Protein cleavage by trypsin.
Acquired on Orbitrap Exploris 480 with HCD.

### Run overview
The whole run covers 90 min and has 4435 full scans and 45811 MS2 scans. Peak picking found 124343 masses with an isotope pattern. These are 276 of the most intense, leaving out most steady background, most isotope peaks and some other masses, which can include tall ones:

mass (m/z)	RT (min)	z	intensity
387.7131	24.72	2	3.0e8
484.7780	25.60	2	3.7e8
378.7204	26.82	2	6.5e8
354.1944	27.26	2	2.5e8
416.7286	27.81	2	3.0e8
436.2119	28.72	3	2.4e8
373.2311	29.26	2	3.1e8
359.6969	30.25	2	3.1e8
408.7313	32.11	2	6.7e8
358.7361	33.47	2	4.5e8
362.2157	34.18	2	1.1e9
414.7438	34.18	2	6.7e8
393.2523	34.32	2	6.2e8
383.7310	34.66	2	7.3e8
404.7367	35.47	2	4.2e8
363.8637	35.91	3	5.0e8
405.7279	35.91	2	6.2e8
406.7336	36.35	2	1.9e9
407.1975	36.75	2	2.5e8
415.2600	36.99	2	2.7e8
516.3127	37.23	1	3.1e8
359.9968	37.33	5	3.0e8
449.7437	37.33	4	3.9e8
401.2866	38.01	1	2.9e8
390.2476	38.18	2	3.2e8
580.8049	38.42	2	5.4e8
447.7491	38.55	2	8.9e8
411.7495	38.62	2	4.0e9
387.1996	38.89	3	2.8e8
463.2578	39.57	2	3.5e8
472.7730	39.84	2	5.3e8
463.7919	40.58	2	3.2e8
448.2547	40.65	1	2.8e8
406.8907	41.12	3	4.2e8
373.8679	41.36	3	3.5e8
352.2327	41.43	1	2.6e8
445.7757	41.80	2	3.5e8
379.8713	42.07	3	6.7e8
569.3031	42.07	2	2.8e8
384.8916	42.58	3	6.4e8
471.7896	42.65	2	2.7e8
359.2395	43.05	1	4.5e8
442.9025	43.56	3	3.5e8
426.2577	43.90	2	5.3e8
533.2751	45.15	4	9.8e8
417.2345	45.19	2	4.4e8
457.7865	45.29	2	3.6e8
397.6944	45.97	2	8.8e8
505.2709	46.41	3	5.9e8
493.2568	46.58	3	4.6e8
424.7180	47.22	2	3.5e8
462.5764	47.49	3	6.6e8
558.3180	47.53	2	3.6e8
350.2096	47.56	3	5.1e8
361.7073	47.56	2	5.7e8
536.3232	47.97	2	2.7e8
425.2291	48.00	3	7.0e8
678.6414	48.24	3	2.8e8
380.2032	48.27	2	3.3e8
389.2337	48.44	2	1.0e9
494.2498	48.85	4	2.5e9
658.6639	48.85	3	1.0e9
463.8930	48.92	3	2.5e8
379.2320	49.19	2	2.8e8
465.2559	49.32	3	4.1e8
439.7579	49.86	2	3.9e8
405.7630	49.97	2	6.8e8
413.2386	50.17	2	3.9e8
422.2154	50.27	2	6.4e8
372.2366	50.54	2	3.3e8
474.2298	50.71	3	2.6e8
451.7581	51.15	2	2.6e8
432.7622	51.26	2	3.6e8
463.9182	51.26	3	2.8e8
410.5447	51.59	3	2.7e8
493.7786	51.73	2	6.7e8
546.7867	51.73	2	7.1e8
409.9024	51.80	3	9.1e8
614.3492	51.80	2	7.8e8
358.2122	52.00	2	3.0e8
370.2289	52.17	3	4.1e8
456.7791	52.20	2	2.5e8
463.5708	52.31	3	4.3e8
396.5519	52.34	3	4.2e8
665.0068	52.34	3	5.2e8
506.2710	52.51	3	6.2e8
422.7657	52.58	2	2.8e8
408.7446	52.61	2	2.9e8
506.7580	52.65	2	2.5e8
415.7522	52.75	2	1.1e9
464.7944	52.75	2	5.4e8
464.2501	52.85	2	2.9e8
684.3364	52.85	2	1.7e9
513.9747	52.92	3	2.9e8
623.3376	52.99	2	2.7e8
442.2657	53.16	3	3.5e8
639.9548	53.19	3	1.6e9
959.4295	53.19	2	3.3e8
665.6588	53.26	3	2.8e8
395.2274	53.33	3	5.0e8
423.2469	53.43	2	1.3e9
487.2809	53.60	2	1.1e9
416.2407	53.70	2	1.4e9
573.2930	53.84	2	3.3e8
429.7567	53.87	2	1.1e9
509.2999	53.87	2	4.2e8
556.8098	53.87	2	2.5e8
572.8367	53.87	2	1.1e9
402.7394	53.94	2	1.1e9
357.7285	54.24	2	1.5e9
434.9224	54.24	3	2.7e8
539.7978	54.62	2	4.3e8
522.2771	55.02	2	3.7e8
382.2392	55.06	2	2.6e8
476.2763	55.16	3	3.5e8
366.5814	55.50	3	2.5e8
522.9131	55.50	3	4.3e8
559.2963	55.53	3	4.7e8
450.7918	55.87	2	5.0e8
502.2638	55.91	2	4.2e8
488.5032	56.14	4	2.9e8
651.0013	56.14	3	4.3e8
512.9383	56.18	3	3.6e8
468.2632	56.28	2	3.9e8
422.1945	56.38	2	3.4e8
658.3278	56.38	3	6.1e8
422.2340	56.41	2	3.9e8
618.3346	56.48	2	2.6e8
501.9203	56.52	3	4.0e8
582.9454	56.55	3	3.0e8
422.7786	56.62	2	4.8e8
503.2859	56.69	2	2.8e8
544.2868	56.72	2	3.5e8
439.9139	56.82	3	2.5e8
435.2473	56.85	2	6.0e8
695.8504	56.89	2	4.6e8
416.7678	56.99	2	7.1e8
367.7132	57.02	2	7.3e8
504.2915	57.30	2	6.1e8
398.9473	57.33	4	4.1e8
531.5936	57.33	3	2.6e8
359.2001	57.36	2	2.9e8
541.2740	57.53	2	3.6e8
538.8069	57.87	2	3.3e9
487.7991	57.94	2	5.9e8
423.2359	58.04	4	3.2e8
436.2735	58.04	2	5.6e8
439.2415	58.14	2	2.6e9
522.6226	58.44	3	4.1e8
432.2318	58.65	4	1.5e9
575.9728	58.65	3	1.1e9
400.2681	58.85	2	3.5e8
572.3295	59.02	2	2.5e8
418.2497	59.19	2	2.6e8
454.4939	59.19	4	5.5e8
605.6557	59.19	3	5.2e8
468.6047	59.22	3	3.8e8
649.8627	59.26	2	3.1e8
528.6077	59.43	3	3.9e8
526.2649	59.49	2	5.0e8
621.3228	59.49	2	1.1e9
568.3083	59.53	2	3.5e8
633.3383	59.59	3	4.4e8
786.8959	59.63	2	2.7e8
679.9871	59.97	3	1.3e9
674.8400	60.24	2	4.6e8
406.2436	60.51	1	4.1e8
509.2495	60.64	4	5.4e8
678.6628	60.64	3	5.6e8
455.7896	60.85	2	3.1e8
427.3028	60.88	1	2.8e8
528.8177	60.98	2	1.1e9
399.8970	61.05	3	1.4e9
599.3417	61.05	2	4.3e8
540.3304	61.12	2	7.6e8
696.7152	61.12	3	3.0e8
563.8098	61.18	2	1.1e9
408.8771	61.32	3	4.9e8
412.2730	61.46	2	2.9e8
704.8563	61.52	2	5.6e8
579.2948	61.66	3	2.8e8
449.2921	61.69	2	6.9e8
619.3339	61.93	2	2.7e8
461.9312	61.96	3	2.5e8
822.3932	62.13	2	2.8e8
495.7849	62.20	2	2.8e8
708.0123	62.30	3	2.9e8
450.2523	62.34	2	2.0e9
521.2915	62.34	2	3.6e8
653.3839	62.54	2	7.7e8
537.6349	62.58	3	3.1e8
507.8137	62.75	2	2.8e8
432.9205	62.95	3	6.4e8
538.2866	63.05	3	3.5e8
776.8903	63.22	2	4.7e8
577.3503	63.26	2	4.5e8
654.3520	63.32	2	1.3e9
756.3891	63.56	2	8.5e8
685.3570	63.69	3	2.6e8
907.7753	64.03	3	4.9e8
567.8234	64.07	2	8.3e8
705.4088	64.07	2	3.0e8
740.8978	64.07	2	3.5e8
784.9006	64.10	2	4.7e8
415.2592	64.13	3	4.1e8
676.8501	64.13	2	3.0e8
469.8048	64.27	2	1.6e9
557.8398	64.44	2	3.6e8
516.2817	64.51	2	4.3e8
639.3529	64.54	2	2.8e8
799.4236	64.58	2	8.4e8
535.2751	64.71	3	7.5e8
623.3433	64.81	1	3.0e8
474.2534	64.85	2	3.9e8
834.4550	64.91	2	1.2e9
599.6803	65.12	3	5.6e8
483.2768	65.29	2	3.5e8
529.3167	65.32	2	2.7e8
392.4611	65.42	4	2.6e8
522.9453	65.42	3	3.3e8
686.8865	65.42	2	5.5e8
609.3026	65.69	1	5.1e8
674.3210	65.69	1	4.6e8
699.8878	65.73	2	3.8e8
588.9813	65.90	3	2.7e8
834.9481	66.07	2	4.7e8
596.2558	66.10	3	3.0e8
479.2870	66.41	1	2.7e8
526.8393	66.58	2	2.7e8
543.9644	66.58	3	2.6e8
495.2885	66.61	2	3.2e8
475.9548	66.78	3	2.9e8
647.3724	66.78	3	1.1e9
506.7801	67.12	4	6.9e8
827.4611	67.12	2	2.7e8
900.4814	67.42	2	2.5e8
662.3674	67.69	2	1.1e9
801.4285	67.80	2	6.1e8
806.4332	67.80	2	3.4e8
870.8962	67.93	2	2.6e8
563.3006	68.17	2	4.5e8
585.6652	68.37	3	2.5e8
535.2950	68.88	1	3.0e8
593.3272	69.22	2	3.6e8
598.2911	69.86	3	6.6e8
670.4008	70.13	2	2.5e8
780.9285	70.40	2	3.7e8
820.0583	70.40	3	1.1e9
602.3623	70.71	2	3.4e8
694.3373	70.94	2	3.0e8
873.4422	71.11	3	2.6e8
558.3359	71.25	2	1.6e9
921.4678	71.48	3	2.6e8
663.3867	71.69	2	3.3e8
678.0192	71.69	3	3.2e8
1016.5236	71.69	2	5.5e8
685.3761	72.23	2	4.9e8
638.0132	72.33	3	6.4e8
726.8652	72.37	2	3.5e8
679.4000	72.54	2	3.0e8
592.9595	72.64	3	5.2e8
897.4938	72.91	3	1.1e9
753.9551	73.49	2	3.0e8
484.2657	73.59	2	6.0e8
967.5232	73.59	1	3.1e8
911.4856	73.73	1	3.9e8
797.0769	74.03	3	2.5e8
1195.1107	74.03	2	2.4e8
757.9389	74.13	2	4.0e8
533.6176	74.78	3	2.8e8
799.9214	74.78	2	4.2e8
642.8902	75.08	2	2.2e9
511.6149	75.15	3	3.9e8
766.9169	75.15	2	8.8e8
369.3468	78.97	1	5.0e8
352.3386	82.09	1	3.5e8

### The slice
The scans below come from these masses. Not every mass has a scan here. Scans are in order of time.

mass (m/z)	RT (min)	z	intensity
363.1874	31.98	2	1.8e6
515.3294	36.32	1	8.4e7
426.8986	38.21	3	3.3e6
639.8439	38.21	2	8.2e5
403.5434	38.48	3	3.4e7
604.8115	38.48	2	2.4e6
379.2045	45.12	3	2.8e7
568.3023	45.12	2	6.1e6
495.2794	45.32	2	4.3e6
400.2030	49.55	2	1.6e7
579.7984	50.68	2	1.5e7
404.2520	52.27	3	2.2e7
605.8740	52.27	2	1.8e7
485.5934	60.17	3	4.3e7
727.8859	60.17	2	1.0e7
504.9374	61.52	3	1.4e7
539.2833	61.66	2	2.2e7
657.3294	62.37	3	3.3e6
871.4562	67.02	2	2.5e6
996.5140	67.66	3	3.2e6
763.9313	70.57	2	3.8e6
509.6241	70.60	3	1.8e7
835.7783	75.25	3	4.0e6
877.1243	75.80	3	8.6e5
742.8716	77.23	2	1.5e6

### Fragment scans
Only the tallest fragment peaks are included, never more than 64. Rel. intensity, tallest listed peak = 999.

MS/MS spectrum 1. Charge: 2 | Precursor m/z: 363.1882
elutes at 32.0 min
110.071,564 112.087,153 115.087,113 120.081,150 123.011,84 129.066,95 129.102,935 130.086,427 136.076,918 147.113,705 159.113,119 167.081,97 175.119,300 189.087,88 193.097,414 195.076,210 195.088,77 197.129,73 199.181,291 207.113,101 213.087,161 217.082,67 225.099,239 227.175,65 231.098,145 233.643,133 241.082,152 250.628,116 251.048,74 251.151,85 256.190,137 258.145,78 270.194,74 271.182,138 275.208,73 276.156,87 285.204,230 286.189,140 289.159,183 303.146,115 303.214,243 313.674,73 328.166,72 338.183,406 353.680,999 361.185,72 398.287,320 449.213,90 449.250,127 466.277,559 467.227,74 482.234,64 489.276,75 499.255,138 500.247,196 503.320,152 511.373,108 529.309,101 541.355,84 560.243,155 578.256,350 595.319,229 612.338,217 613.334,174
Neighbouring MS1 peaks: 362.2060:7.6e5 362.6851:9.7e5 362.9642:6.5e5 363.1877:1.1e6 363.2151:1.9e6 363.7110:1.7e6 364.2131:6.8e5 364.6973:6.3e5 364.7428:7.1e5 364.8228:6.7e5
Ion assignments: no ion series assigned
Candidate peptides: no reliable match

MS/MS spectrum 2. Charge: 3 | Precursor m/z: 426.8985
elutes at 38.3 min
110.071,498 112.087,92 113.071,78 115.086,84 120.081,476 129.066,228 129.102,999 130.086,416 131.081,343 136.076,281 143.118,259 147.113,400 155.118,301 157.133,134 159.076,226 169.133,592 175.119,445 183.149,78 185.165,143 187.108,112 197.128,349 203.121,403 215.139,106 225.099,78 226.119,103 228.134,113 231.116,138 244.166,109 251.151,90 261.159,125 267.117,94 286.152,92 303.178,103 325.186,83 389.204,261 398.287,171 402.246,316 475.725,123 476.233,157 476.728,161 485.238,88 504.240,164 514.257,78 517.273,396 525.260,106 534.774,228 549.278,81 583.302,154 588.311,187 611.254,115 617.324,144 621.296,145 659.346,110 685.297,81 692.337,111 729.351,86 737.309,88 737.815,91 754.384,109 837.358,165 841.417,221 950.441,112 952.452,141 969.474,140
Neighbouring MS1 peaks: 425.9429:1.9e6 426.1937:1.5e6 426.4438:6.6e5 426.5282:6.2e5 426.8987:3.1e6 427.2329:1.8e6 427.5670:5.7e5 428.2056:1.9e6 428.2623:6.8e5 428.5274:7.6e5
Ion assignments:
m/z 129.102: y1-H2O
m/z 110.071: imm(H)
m/z 130.086: y1-NH3
m/z 147.113: y1
m/z 131.081: y2++
m/z 389.204: y10+++
m/z 534.774: y9++
m/z 841.417: y7
m/z 504.240: y4
m/z 476.728: y8-NH3++
m/z 476.233: y8-H2O++
m/z 583.302: y10++
m/z 617.324: y5
m/z 952.452: y8-NH3
m/z 969.474: y8
m/z 261.159: y2
m/z 754.384: y6
m/z 485.238: y8++
m/z 325.186: internal PVQ
m/z 549.278: internal PVQSH
m/z 183.149: a2
Candidate peptides:
1. IPVQSHLNENK [99%]

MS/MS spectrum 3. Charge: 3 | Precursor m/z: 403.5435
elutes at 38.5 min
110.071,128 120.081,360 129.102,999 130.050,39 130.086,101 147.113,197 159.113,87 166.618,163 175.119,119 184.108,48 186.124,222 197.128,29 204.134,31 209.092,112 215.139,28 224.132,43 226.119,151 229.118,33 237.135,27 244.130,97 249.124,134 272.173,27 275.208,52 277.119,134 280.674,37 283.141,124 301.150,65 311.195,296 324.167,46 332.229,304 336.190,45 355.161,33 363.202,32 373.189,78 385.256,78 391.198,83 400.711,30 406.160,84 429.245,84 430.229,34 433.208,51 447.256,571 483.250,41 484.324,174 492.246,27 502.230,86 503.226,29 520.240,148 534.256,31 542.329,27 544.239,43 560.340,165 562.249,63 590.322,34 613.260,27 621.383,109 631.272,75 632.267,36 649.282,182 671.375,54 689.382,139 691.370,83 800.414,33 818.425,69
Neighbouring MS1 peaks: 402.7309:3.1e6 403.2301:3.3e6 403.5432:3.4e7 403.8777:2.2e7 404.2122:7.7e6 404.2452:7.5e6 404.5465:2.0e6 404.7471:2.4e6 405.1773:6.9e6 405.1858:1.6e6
Ion assignments:
m/z 129.102: y1-H2O
m/z 447.256: y4
m/z 120.081: imm(F)
m/z 332.229: y3
m/z 186.124: internal GK
m/z 147.113: y1
m/z 649.282: b5
m/z 560.340: y5
m/z 166.618: y3++
m/z 226.119: b2-H2O
m/z 520.240: b4
m/z 689.382: y6
m/z 249.124: internal FE-CO
m/z 277.119: internal FE
m/z 130.086: y1-NH3
m/z 244.130: b2
m/z 502.230: b4-H2O
m/z 429.245: y4-H2O
m/z 406.160: internal FEE
m/z 391.198: b3
m/z 373.189: b3-H2O
m/z 631.272: b5-H2O
m/z 818.425: y7
m/z 301.150: internal DGK
m/z 671.375: y6-H2O
m/z 275.208: y2
m/z 336.190: y6-H2O++
m/z 224.132: y4++
m/z 483.250: y8++
m/z 280.674: y5++
m/z 430.229: y4-NH3
m/z 800.414: y7-H2O
m/z 229.118: internal LD
m/z 363.202: a3
m/z 534.256: internal KFEE
m/z 400.711: y7-H2O++
m/z 542.329: y5-H2O
m/z 492.246: a4
Candidate peptides:
1. DKFEELDGKK [99%]

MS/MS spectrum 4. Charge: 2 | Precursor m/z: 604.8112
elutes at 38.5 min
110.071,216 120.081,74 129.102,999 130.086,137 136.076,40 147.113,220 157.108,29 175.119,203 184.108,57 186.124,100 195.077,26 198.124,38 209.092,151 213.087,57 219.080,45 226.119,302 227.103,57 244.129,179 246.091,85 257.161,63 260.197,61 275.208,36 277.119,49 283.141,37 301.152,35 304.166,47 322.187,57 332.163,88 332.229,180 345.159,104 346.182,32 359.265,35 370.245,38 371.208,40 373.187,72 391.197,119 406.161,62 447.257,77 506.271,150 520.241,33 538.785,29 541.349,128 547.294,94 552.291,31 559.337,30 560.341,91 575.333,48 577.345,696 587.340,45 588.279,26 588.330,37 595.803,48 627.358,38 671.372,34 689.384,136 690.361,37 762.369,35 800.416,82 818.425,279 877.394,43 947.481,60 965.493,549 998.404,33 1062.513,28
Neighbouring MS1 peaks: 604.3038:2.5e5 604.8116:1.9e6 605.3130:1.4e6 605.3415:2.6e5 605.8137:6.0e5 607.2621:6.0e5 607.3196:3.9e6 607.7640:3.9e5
Same neutral mass as scan 3, at another charge and at about the same time. Shared peaks include scan 3's b4, y1, y2, y3, y4, y5, y6 and y7.
Ion assignments:
m/z 129.102: y1-H2O
m/z 965.493: y8
m/z 226.119: b2-H2O
m/z 818.425: y7
m/z 147.113: y1
m/z 332.229: y3
m/z 244.129: b2
m/z 130.086: y1-NH3
m/z 689.384: y6
m/z 391.197: b3
m/z 186.124: internal GK
m/z 547.294: y9++
m/z 560.341: y5
m/z 800.416: y7-H2O
m/z 447.257: y4
m/z 120.081: imm(F)
m/z 373.187: b3-H2O
m/z 406.161: internal FEE
m/z 947.481: y8-H2O
m/z 227.103: b2-NH3
m/z 277.119: internal FE
m/z 595.803: precursor-H2O++
m/z 877.394: b7
m/z 275.208: y2
m/z 301.152: internal DGK
m/z 762.369: b6
m/z 671.372: y6-H2O
m/z 520.241: b4
m/z 538.785: y9-NH3++
m/z 1062.513: b9
Candidate peptides:
1. DKFEELDGKK [99%]

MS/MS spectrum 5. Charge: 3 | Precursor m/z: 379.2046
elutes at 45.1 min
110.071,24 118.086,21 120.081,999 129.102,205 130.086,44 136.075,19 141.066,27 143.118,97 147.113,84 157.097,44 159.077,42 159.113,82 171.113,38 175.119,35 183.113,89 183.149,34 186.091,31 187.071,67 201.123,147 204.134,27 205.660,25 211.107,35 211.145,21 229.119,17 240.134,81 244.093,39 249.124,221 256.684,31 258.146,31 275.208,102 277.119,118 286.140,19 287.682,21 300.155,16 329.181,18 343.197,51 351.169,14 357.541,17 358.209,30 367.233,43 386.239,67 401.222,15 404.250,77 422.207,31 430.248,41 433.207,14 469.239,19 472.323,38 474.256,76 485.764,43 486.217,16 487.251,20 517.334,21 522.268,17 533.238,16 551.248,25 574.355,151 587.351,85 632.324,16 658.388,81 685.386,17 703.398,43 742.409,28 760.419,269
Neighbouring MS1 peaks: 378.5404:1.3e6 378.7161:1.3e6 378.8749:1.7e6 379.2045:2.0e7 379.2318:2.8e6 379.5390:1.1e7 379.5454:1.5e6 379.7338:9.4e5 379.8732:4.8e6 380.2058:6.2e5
Ion assignments:
m/z 120.081: imm(F)
m/z 760.419: y7
m/z 249.124: a2
m/z 129.102: y1-H2O
m/z 574.355: y5
m/z 201.123: internal EV-CO
m/z 277.119: b2
m/z 275.208: y2
m/z 143.118: internal GI-CO
m/z 147.113: y1
m/z 240.134: internal EK-H2O
m/z 404.250: y3
m/z 386.239: y3-H2O
m/z 187.071: internal GE
m/z 343.197: y6-H2O++
m/z 157.097: internal VG
m/z 130.086: y1-NH3
m/z 485.764: y9-H2O++
m/z 703.398: y6
m/z 159.077: internal GE-CO
m/z 430.248: y8++
m/z 244.093: internal GEG
m/z 171.113: internal GI
m/z 211.107: internal EV-H2O
m/z 258.146: internal EK
m/z 742.409: y7-H2O
m/z 287.682: y5++
m/z 517.334: y4
m/z 286.140: internal EVG
m/z 685.386: y6-H2O
m/z 229.119: internal EV
m/z 300.155: internal EGI
m/z 433.207: b4
Candidate peptides:
1. FEVGEGIEKK [99%]

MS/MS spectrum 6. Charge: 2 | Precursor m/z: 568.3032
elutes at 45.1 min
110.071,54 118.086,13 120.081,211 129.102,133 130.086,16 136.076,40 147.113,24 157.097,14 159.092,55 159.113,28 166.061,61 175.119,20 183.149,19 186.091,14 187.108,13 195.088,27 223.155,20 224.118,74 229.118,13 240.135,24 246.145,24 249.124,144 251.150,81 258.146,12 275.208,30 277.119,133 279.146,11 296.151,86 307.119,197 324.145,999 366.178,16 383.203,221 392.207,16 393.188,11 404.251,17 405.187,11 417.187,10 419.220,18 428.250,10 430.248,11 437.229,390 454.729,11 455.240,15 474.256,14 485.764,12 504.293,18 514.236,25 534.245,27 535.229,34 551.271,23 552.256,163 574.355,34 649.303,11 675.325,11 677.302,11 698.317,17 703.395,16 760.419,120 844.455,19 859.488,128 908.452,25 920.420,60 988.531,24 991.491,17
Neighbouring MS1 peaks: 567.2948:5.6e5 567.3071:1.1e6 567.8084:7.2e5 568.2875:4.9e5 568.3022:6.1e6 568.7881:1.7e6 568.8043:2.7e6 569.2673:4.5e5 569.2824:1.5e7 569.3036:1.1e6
Same neutral mass as scan 5, at another charge and at about the same time. The peaks in common include scan 5's b2, y1, y2, y3, y5, y6, y7 and y8++.
Ion assignments:
m/z 120.081: imm(F)
m/z 249.124: a2
m/z 129.102: y1-H2O
m/z 277.119: b2
m/z 859.488: y8
m/z 760.419: y7
m/z 574.355: y5
m/z 275.208: y2
m/z 988.531: y9
m/z 147.113: y1
m/z 404.251: y3
m/z 130.086: y1-NH3
m/z 703.395: y6
m/z 485.764: y9-H2O++
m/z 430.248: y8++
m/z 428.250: internal GIEK
Candidate peptides:
1. FEVGEGIEKK [99%]

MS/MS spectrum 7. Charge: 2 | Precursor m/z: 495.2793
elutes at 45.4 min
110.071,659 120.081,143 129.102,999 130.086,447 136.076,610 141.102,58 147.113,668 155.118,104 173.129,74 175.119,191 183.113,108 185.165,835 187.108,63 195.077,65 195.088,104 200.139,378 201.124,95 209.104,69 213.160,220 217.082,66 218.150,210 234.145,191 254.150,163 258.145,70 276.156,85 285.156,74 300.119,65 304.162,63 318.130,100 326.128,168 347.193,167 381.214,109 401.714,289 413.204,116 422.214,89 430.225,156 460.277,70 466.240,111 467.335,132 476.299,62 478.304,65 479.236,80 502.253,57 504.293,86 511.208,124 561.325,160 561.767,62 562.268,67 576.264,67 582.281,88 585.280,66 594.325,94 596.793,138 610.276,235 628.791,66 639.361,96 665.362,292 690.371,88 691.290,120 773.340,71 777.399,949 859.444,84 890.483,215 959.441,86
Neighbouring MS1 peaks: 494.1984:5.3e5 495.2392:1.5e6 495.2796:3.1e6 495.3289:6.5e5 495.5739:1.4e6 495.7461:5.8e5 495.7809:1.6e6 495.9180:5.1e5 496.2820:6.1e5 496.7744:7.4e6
Ion assignments:
m/z 129.102: y1-H2O
m/z 777.399: y7
m/z 185.165: a2
m/z 147.113: y1
m/z 130.086: y1-NH3
m/z 213.160: b2
m/z 890.483: y8
m/z 347.193: y3
m/z 561.325: y5
m/z 318.130: internal SET
m/z 690.371: y6
m/z 276.156: y2
m/z 258.145: y2-H2O
m/z 460.277: y4
m/z 300.119: internal SET-H2O
Candidate peptides:
1. VLSETLAEK [99%]

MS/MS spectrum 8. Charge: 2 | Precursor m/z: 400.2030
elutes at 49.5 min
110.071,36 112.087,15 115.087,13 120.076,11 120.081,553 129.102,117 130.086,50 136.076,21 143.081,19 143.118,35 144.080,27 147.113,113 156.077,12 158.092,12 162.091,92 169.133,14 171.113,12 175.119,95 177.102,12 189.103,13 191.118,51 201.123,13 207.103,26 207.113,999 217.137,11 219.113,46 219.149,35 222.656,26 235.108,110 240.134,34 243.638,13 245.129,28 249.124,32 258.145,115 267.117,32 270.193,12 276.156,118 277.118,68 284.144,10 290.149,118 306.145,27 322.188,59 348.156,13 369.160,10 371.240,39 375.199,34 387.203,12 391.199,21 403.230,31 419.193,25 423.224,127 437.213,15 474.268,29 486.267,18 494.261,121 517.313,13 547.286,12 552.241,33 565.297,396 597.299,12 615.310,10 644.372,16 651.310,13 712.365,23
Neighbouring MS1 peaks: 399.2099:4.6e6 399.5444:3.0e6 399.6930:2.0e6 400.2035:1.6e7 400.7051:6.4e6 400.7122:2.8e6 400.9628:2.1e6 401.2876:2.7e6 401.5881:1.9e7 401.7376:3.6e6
Ion assignments:
m/z 120.081: imm(F)
m/z 423.224: y3
m/z 494.261: y4
m/z 276.156: y2
m/z 129.102: y1-H2O
m/z 258.145: y2-H2O
m/z 147.113: y1
m/z 130.086: y1-NH3
m/z 306.145: b3
m/z 136.076: imm(Y)
m/z 391.199: precursor-H2O++
m/z 143.081: b2
m/z 348.156: internal AFE
m/z 115.087: a2
Candidate peptides:
1. AAYAFEK [95%]

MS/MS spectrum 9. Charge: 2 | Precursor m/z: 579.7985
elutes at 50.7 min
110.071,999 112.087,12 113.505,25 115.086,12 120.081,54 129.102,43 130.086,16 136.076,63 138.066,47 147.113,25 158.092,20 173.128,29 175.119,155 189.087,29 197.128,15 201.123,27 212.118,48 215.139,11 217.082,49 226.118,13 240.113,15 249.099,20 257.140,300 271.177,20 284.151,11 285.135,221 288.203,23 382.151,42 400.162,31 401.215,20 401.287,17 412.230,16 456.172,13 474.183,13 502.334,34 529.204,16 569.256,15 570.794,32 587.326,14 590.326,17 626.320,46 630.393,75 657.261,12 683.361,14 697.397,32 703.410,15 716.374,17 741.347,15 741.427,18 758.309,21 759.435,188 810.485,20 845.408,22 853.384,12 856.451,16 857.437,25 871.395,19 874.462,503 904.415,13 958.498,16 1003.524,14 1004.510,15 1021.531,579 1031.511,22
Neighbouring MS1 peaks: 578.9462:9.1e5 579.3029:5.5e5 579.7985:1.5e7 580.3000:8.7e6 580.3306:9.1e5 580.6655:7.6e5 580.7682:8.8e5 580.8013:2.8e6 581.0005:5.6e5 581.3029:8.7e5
Ion assignments:
m/z 110.071: imm(H)
m/z 1021.531: y8
m/z 874.462: y7
m/z 257.140: a2
m/z 285.135: b2
m/z 759.435: y6
m/z 175.119: y1
m/z 630.393: y5
m/z 120.081: imm(F)
m/z 382.151: b3-H2O
m/z 502.334: y4
m/z 570.794: precursor-H2O++
m/z 400.162: b3
m/z 857.437: y7-NH3
m/z 288.203: y2
m/z 758.309: b6
m/z 271.177: y2-NH3
m/z 158.092: y1-NH3
m/z 871.395: b7
m/z 741.427: y6-H2O
m/z 401.287: y3
m/z 529.204: b4
m/z 856.451: y7-H2O
m/z 1004.510: y8-NH3
m/z 197.128: internal TL-H2O
m/z 1003.524: y8-H2O
m/z 474.183: internal DEQT
m/z 112.087: imm(R-NH3)
m/z 853.384: b7-H2O
m/z 657.261: b5
m/z 215.139: internal TL
Candidate peptides:
1. HFDEQTLLR [99%]

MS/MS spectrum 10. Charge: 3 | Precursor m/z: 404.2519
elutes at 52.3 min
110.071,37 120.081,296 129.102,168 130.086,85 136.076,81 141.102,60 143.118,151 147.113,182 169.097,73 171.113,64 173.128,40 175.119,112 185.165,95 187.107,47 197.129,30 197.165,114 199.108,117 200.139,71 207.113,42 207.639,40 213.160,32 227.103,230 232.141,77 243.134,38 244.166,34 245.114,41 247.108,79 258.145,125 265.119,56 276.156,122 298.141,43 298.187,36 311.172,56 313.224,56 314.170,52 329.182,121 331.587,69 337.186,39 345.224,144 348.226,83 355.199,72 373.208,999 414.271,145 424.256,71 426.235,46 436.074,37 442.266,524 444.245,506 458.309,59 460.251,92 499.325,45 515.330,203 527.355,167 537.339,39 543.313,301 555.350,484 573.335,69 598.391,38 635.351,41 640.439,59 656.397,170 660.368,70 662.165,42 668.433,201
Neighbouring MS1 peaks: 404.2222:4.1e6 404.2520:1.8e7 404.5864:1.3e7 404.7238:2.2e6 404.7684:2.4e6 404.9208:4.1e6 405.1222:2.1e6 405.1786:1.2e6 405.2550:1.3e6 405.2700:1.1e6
Ion assignments:
m/z 373.208: y3
m/z 442.266: b4
m/z 444.245: y4
m/z 555.350: b5
m/z 543.313: y5
m/z 227.103: internal PE
m/z 668.433: b6
m/z 147.113: y1
m/z 656.397: y6
m/z 129.102: y1-H2O
m/z 527.355: a5
m/z 143.118: internal VA-CO
m/z 414.271: a4
m/z 258.145: y2-H2O
m/z 276.156: y2
m/z 329.182: b3
m/z 199.108: internal PE-CO
m/z 185.165: internal LV-CO
m/z 130.086: y1-NH3
m/z 169.097: internal AP
m/z 355.199: y3-H2O
m/z 424.256: b4-H2O
m/z 200.139: b2
m/z 171.113: internal VA
m/z 141.102: internal AP-CO
m/z 640.439: a6
m/z 311.172: b3-H2O
m/z 314.170: internal AEI
m/z 187.107: y3++
m/z 426.235: y4-H2O
m/z 298.141: internal APE
m/z 537.339: b5-H2O
m/z 243.134: internal EI
m/z 213.160: internal LV
Candidate peptides:
1. KAEIILVAPEK [99%]

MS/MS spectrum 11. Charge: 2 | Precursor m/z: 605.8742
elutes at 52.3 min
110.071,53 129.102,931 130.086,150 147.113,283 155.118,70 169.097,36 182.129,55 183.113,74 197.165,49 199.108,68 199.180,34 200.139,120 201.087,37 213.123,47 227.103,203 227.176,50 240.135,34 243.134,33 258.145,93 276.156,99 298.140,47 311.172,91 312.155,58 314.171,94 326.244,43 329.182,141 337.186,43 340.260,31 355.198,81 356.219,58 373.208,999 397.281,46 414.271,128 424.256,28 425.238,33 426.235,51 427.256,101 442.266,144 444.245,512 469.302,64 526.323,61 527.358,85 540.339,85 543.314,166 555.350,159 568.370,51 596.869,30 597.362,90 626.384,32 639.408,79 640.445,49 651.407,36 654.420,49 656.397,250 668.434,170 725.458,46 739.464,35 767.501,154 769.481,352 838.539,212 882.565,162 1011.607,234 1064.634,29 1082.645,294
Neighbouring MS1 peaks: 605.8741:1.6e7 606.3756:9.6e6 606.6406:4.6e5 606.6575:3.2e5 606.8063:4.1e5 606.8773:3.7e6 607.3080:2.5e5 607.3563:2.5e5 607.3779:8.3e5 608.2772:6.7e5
Same neutral mass as scan 10, at another charge and at about the same time. Recurring here: that scan's b5, b6, y1, y2, y3, y4, y5 and y6.
Ion assignments:
m/z 373.208: y3
m/z 129.102: y1-H2O
m/z 444.245: y4
m/z 769.481: y7
m/z 1082.645: y10
m/z 147.113: y1
m/z 656.397: y6
m/z 1011.607: y9
m/z 838.539: b8
m/z 227.103: internal PE
m/z 668.434: b6
m/z 543.314: y5
m/z 882.565: y8
m/z 555.350: b5
m/z 767.501: b7
m/z 130.086: y1-NH3
m/z 442.266: b4
m/z 329.182: b3
m/z 414.271: a4
m/z 200.139: b2
m/z 427.256: internal AEII
m/z 276.156: y2
m/z 314.171: internal AEI
m/z 258.145: y2-H2O
m/z 311.172: b3-H2O
m/z 597.362: precursor-NH3++
m/z 527.358: a5
m/z 355.198: y3-H2O
m/z 183.113: b2-NH3
m/z 199.108: internal PE-CO
m/z 469.302: internal EIIL
m/z 312.155: b3-NH3
m/z 356.219: internal EII
m/z 182.129: b2-H2O
m/z 426.235: y4-H2O
m/z 227.176: internal II
m/z 298.140: internal APE
m/z 397.281: internal ILVA
m/z 326.244: internal ILV
m/z 201.087: internal AE
m/z 169.097: internal AP
m/z 651.407: b6-NH3
m/z 199.180: internal II-CO
m/z 243.134: internal EI
m/z 425.238: b4-NH3
m/z 340.260: internal IIL
m/z 596.869: precursor-H2O++
m/z 1064.634: b10
m/z 424.256: b4-H2O
Candidate peptides:
1. KAEIILVAPEK [99%]

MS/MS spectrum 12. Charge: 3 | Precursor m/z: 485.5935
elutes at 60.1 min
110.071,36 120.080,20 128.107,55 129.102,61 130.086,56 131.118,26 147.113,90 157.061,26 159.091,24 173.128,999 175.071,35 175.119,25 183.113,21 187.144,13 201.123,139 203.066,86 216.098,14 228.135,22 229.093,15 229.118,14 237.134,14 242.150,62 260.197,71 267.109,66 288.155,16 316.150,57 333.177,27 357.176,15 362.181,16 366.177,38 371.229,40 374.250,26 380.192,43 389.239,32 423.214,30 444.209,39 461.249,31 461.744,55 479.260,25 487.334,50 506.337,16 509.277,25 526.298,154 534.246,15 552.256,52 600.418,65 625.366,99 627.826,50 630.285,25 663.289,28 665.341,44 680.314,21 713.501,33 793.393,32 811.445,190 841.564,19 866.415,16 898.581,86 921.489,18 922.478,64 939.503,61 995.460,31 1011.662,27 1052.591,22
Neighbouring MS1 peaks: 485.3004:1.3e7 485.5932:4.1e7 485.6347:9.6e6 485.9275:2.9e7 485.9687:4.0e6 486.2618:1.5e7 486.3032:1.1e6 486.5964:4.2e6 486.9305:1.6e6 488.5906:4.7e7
Ion assignments:
m/z 173.128: a2
m/z 811.445: y6
m/z 526.298: y4
m/z 201.123: b2
m/z 625.366: y5
m/z 147.113: y1
m/z 203.066: internal SD
m/z 260.197: y2
m/z 267.109: internal HE
m/z 922.478: y7-NH3
m/z 242.150: internal LQ
m/z 129.102: y1-H2O
m/z 939.503: y7
m/z 316.150: internal ISD
m/z 130.086: y1-NH3
m/z 461.744: y7-NH3++
m/z 552.256: internal WVHE
m/z 627.826: y10++
m/z 380.192: internal HEI
m/z 371.229: y3-H2O
m/z 444.209: internal SDLQ
m/z 366.177: internal VHE
m/z 110.071: imm(H)
m/z 175.071: internal SD-CO
m/z 389.239: y3
m/z 461.249: y7-H2O++
m/z 423.214: internal WVH
m/z 479.260: internal VHEI
m/z 159.091: imm(W)
m/z 1052.591: y8
m/z 183.113: b2-H2O
m/z 921.489: y7-H2O
m/z 362.181: internal HEI-H2O
m/z 288.155: b3
m/z 357.176: internal DLQ
m/z 237.134: internal VH
m/z 229.118: internal DL
Candidate peptides:
1. SISDLQWVHEIK [99%]
Further peaks fit a co-eluting peptide: INNTLGQILLAKR (3+), giving y1 175.119, b2 228.135, y3 374.250, y4 487.334, y5 600.418, y6 713.501, y7 841.564, y8 898.581, y9 1011.662

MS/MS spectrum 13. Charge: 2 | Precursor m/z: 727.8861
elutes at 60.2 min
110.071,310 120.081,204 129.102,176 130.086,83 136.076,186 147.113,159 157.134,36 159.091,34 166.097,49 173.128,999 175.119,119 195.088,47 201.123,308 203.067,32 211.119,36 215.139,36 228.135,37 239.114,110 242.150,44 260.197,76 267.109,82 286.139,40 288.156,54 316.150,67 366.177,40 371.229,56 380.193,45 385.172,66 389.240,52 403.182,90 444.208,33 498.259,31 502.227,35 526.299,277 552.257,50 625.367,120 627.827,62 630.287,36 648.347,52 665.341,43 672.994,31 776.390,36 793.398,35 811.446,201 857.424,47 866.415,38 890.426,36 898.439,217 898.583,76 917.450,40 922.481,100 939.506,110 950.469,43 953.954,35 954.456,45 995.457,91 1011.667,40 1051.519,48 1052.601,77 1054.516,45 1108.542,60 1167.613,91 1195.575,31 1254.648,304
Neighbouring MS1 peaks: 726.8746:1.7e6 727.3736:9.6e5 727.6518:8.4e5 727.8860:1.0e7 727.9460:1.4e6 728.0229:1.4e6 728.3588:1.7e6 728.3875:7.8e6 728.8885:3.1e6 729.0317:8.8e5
Same neutral mass as scan 12, at another charge and at about the same time. The peaks in common include scan 12's y1, y2, y3, y4, y5, y6, y7 and y10++.
Ion assignments:
m/z 173.128: a2
m/z 110.071: imm(H)
m/z 201.123: b2
m/z 1254.648: y10
m/z 526.299: y4
m/z 811.446: y6
m/z 129.102: y1-H2O
m/z 147.113: y1
m/z 625.367: y5
m/z 239.114: internal HE-CO
m/z 939.506: y7
m/z 922.481: y7-NH3
m/z 1167.613: y9
m/z 403.182: b4
m/z 130.086: y1-NH3
m/z 267.109: internal HE
m/z 260.197: y2
m/z 316.150: internal ISD
m/z 385.172: b4-H2O
m/z 627.827: y10++
m/z 371.229: y3-H2O
m/z 288.156: b3
m/z 389.240: y3
m/z 552.257: internal WVHE
m/z 380.193: internal HEI
m/z 242.150: internal LQ
m/z 366.177: internal VHE
m/z 159.091: imm(W)
m/z 444.208: internal SDLQ
m/z 203.067: internal SD
m/z 498.259: b5-H2O
m/z 1195.575: b10
Candidate peptides:
1. SISDLQWVHEIK [99%]

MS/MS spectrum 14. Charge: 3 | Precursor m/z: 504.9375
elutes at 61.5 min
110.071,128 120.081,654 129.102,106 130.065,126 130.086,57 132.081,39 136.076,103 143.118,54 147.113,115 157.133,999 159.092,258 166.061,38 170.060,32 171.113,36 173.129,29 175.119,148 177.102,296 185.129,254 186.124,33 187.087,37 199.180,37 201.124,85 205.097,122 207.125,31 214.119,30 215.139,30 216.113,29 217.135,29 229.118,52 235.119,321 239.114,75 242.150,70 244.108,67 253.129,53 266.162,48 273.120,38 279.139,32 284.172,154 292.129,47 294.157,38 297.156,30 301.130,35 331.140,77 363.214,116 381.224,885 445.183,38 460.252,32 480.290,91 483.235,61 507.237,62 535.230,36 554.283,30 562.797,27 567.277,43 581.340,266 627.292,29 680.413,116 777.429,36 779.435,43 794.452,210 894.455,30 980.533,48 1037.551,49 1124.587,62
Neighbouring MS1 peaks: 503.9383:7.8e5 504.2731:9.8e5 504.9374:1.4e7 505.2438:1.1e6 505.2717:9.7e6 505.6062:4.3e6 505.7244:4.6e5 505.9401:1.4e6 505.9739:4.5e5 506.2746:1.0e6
Ion assignments:
m/z 157.133: a2
m/z 381.224: y3
m/z 120.081: imm(F)
m/z 235.119: internal PH
m/z 177.102: internal GF-CO
m/z 581.340: y5
m/z 159.092: imm(W)
m/z 185.129: b2
m/z 794.452: y7
m/z 284.172: y2
m/z 110.071: imm(H)
m/z 205.097: internal GF
m/z 680.413: y6
m/z 363.214: y3-H2O
m/z 147.113: y1
m/z 129.102: y1-H2O
m/z 480.290: y4
m/z 201.124: internal VT
m/z 331.140: internal SGW
m/z 242.150: b3
m/z 244.108: internal GW
m/z 1124.587: y10
m/z 130.086: y1-NH3
m/z 143.118: internal LG-CO
m/z 1037.551: y9
m/z 266.162: y2-H2O
m/z 980.533: y8
m/z 292.129: internal GFS
m/z 445.183: internal SGWN
m/z 777.429: y7-NH3
m/z 171.113: internal LG
m/z 301.130: internal WN
m/z 186.124: internal NV-CO
m/z 207.125: internal PH-CO
m/z 214.119: internal NV
m/z 554.283: y10-NH3++
m/z 173.129: internal VT-CO
m/z 216.113: internal GW-CO
m/z 562.797: y10++
Candidate peptides:
1. ALGFSGWNVTVPHK [99%]

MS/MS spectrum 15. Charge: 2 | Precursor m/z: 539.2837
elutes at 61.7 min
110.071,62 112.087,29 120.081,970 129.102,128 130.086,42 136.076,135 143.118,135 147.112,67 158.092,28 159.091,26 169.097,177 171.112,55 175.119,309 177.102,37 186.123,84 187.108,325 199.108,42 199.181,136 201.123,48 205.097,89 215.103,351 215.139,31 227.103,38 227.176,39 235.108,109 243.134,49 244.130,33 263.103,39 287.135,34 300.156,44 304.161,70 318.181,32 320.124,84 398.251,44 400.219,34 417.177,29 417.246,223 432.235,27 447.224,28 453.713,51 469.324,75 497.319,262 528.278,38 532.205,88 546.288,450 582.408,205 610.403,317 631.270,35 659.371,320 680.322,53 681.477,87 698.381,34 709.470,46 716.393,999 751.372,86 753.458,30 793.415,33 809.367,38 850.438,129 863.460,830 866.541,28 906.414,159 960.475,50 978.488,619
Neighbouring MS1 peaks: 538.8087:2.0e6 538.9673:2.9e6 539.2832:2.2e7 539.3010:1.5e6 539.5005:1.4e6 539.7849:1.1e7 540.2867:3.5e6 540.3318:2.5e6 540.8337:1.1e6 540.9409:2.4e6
Ion assignments:
m/z 716.393: y6
m/z 120.081: imm(F)
m/z 863.460: y7
m/z 978.488: y8
m/z 546.288: y4
m/z 215.103: b2
m/z 187.108: a2
m/z 659.371: y5
m/z 175.119: y1
m/z 417.246: y3
m/z 143.118: internal GL-CO
m/z 235.108: internal DF-CO
m/z 205.097: internal FG
m/z 320.124: internal DFG
m/z 304.161: y2
m/z 171.112: internal GL
m/z 960.475: y8-H2O
m/z 243.134: internal LE
m/z 300.156: internal GLE
m/z 263.103: internal DF
m/z 528.278: y4-H2O
m/z 177.102: internal FG-CO
m/z 698.381: y6-H2O
m/z 400.219: y3-NH3
m/z 287.135: y2-NH3
m/z 318.181: internal FGL
m/z 215.139: internal LE-CO
m/z 112.087: imm(R-NH3)
m/z 158.092: y1-NH3
m/z 447.224: internal FGLE
m/z 432.235: y7++
Candidate peptides:
1. VDFGLELER [99%]

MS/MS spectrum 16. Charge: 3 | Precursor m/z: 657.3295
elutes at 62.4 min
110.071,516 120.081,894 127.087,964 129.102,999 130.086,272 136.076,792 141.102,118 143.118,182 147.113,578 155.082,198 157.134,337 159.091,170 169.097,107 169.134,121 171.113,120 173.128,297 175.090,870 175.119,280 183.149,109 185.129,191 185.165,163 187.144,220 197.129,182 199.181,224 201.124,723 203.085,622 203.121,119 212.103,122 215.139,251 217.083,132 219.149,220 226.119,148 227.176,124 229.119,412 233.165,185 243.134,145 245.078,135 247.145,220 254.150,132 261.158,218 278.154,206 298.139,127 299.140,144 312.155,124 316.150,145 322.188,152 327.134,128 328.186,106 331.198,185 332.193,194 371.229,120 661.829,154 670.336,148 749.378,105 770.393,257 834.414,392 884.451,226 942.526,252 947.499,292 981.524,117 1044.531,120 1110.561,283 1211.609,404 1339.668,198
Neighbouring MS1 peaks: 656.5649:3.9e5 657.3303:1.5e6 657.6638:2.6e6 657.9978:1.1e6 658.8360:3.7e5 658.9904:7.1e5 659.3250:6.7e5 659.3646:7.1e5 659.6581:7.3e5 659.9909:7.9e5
Ion assignments:
m/z 129.102: y1-H2O
m/z 175.090: a2
m/z 136.076: imm(Y)
m/z 203.085: b2
m/z 147.113: y1
m/z 1211.609: y10
m/z 834.414: y7
m/z 947.499: y8
m/z 1110.561: y9
m/z 130.086: y1-NH3
m/z 770.393: y13++
m/z 884.451: y15++
m/z 278.154: y2
m/z 1339.668: y11
m/z 661.829: y11-NH3++
m/z 670.336: y11++
m/z 316.150: internal VES
m/z 298.139: internal VES-H2O
Candidate peptides:
1. AMVESIQTYLGDRVEMK [99%]

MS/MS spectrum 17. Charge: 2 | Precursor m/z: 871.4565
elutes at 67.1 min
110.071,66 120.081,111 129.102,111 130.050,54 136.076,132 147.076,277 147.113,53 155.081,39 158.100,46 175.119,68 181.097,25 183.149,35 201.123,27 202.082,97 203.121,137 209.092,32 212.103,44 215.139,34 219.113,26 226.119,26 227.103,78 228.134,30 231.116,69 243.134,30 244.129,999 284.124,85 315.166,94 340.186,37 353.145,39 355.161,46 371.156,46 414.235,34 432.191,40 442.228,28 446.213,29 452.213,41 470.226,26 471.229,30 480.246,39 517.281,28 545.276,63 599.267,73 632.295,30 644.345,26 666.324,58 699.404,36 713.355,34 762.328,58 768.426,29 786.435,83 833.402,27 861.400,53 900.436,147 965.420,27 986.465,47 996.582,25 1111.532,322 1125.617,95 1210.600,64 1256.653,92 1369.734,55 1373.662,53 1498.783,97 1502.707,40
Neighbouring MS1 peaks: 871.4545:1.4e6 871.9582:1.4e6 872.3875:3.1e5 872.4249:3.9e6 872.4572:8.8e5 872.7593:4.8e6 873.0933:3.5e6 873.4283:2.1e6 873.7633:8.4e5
Ion assignments:
m/z 244.129: y2
m/z 147.076: y1
m/z 1498.783: b14
m/z 1125.617: b11
m/z 1256.653: b12
m/z 786.435: b8
m/z 227.103: y2-NH3
m/z 1369.734: b13
m/z 130.050: y1-NH3
m/z 355.161: y3-H2O
m/z 340.186: internal PIE
m/z 699.404: b7
m/z 713.355: internal PIEMIE
m/z 471.229: internal PIEM
m/z 768.426: b8-H2O
m/z 226.119: y2-H2O
m/z 996.582: b10
Candidate peptides:
1. KIEVGTASPIEMIEPQ [99%]

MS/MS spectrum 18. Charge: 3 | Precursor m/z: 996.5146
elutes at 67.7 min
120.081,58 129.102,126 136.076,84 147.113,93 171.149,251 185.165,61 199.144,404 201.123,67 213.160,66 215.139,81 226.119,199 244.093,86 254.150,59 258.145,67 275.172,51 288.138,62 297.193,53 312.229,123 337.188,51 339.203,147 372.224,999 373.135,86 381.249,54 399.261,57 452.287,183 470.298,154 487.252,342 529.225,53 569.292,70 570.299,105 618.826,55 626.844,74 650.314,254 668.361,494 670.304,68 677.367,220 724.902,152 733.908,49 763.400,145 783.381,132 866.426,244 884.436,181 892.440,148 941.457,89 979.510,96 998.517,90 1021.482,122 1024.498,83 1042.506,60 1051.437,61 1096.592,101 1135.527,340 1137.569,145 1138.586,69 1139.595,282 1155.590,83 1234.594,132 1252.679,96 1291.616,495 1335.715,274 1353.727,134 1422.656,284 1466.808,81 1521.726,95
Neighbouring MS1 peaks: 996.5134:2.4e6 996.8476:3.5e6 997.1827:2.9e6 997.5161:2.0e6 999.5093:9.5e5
Ion assignments:
m/z 372.224: y3
m/z 1291.616: y11
m/z 668.361: b13-H2O++
m/z 199.144: b2
m/z 487.252: y4
m/z 1135.527: y9
m/z 1422.656: y12
m/z 1139.595: b11
m/z 1335.715: b13-H2O
m/z 650.314: y5
m/z 171.149: a2
m/z 677.367: b13++
m/z 226.119: internal PQ
m/z 452.287: b5-H2O
m/z 470.298: b5
m/z 724.902: b14-H2O++
m/z 892.440: y7
m/z 763.400: y6
m/z 1353.727: b13
m/z 1234.594: y10
m/z 129.102: y1-H2O
m/z 312.229: b3
m/z 1021.482: y8
m/z 570.299: b11++
m/z 1252.679: b12
m/z 1521.726: y13
m/z 147.113: y1
m/z 244.093: internal NE
m/z 373.135: internal NEE
m/z 136.076: imm(Y)
m/z 215.139: internal IT
m/z 1466.808: b14
m/z 626.844: b12++
m/z 670.304: internal PAKEED
m/z 258.145: y2-NH3
m/z 201.123: internal IS
m/z 213.160: internal VI
m/z 288.138: internal VMG
m/z 185.165: internal VI-CO
m/z 399.261: b4
m/z 381.249: b4-H2O
m/z 297.193: internal PAK
m/z 275.172: y2
m/z 733.908: b14++
Candidate peptides:
1. VVISAPAKEEDITLVMGVNEEIYDPQK [99%]

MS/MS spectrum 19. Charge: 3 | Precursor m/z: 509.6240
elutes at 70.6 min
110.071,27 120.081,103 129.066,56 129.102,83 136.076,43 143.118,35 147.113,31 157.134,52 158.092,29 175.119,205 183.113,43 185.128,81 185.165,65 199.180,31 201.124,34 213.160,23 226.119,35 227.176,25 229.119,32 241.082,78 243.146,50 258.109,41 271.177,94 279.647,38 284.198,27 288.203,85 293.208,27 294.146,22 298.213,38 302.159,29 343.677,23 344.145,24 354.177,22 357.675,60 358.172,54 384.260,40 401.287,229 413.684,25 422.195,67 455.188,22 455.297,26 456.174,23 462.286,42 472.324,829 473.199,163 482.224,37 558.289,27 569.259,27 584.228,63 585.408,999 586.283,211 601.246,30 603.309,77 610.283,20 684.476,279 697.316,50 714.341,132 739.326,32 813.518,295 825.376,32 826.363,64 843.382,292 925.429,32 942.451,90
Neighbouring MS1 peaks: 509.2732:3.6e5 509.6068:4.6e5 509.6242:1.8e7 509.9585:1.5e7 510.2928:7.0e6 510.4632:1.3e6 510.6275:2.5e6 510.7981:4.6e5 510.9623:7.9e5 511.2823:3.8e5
Ion assignments:
m/z 585.408: y5
m/z 472.324: y4
m/z 813.518: y7
m/z 843.382: b7
m/z 684.476: y6
m/z 401.287: y3
m/z 586.283: b5
m/z 175.119: y1
m/z 473.199: b4
m/z 714.341: b6
m/z 271.177: y2-NH3
m/z 942.451: b8
m/z 288.203: y2
m/z 185.128: internal IA
m/z 422.195: b7++
m/z 185.165: internal VI-CO
m/z 826.363: b7-NH3
m/z 357.675: b6++
m/z 358.172: b3
m/z 157.134: internal IA-CO
m/z 697.316: b6-NH3
m/z 243.146: b2
m/z 462.286: y8-H2O++
m/z 258.109: internal QE
m/z 384.260: y3-NH3
m/z 298.213: internal IAL
m/z 226.119: b2-NH3
m/z 201.124: internal DL-CO
m/z 229.119: internal DL
m/z 925.429: b8-NH3
m/z 825.376: b7-H2O
m/z 199.180: internal LL-CO
m/z 158.092: y1-NH3
m/z 293.208: y5++
m/z 284.198: internal VIA
m/z 569.259: b5-NH3
m/z 558.289: a5
m/z 455.297: y4-NH3
m/z 227.176: internal LL
m/z 413.684: b7-NH3++
m/z 344.145: internal DDL
m/z 456.174: b4-NH3
m/z 213.160: internal VI
m/z 455.188: b4-H2O
Candidate peptides:
1. NKDDLQEVIALLR [99%]

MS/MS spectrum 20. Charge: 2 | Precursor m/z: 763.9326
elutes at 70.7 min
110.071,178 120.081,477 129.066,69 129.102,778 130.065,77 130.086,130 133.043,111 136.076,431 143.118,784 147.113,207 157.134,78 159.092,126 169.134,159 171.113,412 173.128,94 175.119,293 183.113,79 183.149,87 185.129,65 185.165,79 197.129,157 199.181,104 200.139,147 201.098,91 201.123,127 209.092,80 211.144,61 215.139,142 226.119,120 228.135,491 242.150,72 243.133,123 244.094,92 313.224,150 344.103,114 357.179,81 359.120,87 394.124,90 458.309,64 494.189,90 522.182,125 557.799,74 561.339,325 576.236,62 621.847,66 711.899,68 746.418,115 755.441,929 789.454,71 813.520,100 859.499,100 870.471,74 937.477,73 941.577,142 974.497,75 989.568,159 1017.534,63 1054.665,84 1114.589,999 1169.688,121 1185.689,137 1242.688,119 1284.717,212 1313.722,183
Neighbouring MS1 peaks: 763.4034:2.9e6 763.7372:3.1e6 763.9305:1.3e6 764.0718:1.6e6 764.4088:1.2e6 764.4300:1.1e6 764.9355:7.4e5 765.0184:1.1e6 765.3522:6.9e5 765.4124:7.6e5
Ion assignments:
m/z 175.119: y1
m/z 1284.717: y11
m/z 941.577: y8
m/z 1169.688: y10
m/z 226.119: b2-NH3
m/z 813.520: y7
m/z 1054.665: y9
Candidate peptides:
1. NKDDLQEVIALLR [90%]

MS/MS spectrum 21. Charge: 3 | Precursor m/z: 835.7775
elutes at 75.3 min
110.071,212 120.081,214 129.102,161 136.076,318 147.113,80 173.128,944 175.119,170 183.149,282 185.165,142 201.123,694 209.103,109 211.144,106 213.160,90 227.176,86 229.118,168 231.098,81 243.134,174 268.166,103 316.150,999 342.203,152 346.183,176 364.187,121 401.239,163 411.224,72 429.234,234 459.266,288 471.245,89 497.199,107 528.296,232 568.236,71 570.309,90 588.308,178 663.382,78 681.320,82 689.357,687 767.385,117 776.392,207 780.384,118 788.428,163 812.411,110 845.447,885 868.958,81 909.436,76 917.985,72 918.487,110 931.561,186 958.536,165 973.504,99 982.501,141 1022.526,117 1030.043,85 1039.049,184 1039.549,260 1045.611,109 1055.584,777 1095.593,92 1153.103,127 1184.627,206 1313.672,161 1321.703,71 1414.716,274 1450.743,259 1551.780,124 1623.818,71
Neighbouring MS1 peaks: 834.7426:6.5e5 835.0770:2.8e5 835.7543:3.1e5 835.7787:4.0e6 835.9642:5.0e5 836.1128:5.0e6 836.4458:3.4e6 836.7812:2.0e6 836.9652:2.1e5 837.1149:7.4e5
Ion assignments:
m/z 316.150: b3
m/z 173.128: a2
m/z 845.447: y8
m/z 1055.584: y10
m/z 201.123: b2
m/z 689.357: y6
m/z 459.266: y4
m/z 183.149: internal PL-CO
m/z 1414.716: y13
m/z 1039.549: y19++ iso1
m/z 1450.743: b13
m/z 429.234: b4
m/z 528.296: y10++
m/z 110.071: imm(H)
m/z 776.392: y14++
m/z 1184.627: y11
m/z 1039.049: y19++
m/z 588.308: y5
m/z 346.183: y3
m/z 243.134: internal LE
m/z 175.119: y1
m/z 229.118: internal LD
m/z 958.536: y9
m/z 788.428: y7
m/z 401.239: a4
m/z 1313.672: y12
m/z 342.203: internal LDI
m/z 185.165: internal VL-CO
m/z 982.501: y18++
m/z 1153.103: y21++
m/z 1551.780: y14
m/z 767.385: y14-H2O++
m/z 918.487: y17++ iso1
m/z 209.103: internal AH
m/z 497.199: internal HTEE
m/z 211.144: internal PL
m/z 268.166: internal PLG
m/z 973.504: y18-H2O++
m/z 1095.593: y20++
m/z 213.160: internal VL
m/z 471.245: internal DILE
m/z 227.176: internal IL
m/z 1030.043: y19-H2O++
m/z 231.098: internal TE
m/z 411.224: b4-H2O
m/z 917.985: y17++
m/z 1321.703: b12
Candidate peptides:
1. SLDILEVLAHTEEPLGVTEIGNR [99%]

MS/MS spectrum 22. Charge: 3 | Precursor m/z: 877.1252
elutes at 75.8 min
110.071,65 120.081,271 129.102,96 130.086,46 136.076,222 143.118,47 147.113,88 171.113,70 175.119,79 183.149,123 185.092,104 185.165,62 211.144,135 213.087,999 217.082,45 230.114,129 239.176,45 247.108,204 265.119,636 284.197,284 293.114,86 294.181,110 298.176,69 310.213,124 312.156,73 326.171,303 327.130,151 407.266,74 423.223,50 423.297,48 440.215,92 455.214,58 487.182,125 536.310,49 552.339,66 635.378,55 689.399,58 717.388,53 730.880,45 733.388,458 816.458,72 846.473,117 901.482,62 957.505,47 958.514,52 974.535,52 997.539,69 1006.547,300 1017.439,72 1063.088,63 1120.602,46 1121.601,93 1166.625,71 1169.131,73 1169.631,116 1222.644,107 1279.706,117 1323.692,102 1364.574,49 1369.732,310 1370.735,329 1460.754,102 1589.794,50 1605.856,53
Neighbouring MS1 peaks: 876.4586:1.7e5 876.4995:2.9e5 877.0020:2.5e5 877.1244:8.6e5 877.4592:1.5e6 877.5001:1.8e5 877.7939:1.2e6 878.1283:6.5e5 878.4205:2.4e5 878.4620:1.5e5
Ion assignments:
m/z 213.087: internal PD
m/z 265.119: a2
m/z 733.388: y6
m/z 326.171: internal PDL
m/z 1006.547: y17++
m/z 120.081: imm(F)
m/z 136.076: imm(Y)
m/z 327.130: internal PND
m/z 211.144: internal LP
m/z 487.182: b4-H2O
m/z 310.213: internal PIV
m/z 183.149: internal LP-CO
m/z 846.473: y7
m/z 1169.631: y20++ iso1
m/z 294.181: y2
m/z 1222.644: y10
m/z 185.092: internal PD-CO
m/z 1323.692: y11
m/z 1460.754: y12
m/z 129.102: y1-H2O
m/z 1121.601: y9
m/z 440.215: internal LPND
m/z 147.113: y1
m/z 293.114: b2
m/z 407.266: y3
m/z 1169.131: y20++
m/z 997.539: y17-H2O++
m/z 552.339: internal PIVLE
m/z 110.071: imm(H)
m/z 1063.088: y18++
m/z 901.482: y15++
m/z 689.399: internal PIVLEH
m/z 635.378: internal PDLPIV
m/z 958.514: y8-NH3 iso1
m/z 974.535: y8
m/z 423.223: internal PDLP
m/z 1589.794: y13
m/z 536.310: internal PDLPI
m/z 423.297: internal LPIV
m/z 957.505: y8-NH3
m/z 130.086: y1-NH3
m/z 1120.602: y19++
m/z 730.880: y12++
Candidate peptides:
1. EYPDLPIVLEHTTFQLPNDLFK [99%]
Further peaks fit a co-eluting peptide: GLLVPDELVVSIVQDR (2+), giving b2 171.113, y1 175.119, b3 284.197, y6 717.388, y7 816.458, y12 1369.732

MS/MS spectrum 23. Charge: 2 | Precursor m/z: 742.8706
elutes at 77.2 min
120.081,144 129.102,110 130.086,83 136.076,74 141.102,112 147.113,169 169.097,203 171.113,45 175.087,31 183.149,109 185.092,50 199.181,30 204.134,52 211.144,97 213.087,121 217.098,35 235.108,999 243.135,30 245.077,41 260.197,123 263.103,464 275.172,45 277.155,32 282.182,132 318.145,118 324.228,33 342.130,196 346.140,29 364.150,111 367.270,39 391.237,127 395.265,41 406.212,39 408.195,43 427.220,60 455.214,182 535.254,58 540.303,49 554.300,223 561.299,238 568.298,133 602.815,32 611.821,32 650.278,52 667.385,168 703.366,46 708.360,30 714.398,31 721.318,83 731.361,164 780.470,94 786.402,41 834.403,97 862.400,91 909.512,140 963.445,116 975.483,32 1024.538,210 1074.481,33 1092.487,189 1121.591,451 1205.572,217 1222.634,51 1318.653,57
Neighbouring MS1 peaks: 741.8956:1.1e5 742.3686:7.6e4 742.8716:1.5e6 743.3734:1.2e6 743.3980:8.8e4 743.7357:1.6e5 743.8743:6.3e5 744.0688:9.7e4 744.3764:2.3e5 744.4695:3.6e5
Ion assignments:
m/z 235.108: a2
m/z 263.103: b2
m/z 1121.591: y9
m/z 561.299: y9++
m/z 554.300: y4
m/z 1024.538: y8
m/z 342.130: internal PDE
m/z 455.214: internal PDEI
m/z 147.113: y1
m/z 667.385: y5
m/z 731.361: internal PDEILY
m/z 120.081: imm(F)
m/z 909.512: y7
m/z 568.298: internal PDEIL
m/z 391.237: y3
m/z 260.197: y2
m/z 213.087: internal PD
m/z 364.150: b3
m/z 129.102: y1-H2O
m/z 780.470: y6
m/z 130.086: y1-NH3
m/z 136.076: imm(Y)
m/z 1222.634: y10
m/z 185.092: internal PD-CO
m/z 408.195: internal LYM
m/z 245.077: internal DE
m/z 602.815: y10-H2O++
m/z 611.821: y10++
m/z 277.155: internal LY
m/z 243.135: internal EI
m/z 346.140: b3-H2O
Candidate peptides:
1. DFTPDEILYMLK [99%]

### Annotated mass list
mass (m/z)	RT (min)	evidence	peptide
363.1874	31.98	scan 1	not assigned
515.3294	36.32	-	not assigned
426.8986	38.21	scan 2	IPVQSHLNENK
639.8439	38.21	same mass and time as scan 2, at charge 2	IPVQSHLNENK
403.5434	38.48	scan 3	DKFEELDGKK
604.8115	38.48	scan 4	DKFEELDGKK
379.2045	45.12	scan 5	FEVGEGIEKK
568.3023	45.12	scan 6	FEVGEGIEKK
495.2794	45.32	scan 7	VLSETLAEK
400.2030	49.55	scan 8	AAYAFEK
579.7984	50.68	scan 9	HFDEQTLLR
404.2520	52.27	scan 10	KAEIILVAPEK
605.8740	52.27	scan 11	KAEIILVAPEK
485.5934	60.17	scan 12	SISDLQWVHEIK
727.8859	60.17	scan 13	SISDLQWVHEIK
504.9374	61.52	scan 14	ALGFSGWNVTVPHK
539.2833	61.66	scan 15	VDFGLELER
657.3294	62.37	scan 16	AMVESIQTYLGDRVEMK
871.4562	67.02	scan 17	KIEVGTASPIEMIEPQ
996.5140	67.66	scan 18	VVISAPAKEEDITLVMGVNEEIYDPQK
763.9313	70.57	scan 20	NKDDLQEVIALLR
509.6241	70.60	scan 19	NKDDLQEVIALLR
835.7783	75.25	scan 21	SLDILEVLAHTEEPLGVTEIGNR
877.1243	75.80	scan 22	EYPDLPIVLEHTTFQLPNDLFK
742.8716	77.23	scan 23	DFTPDEILYMLK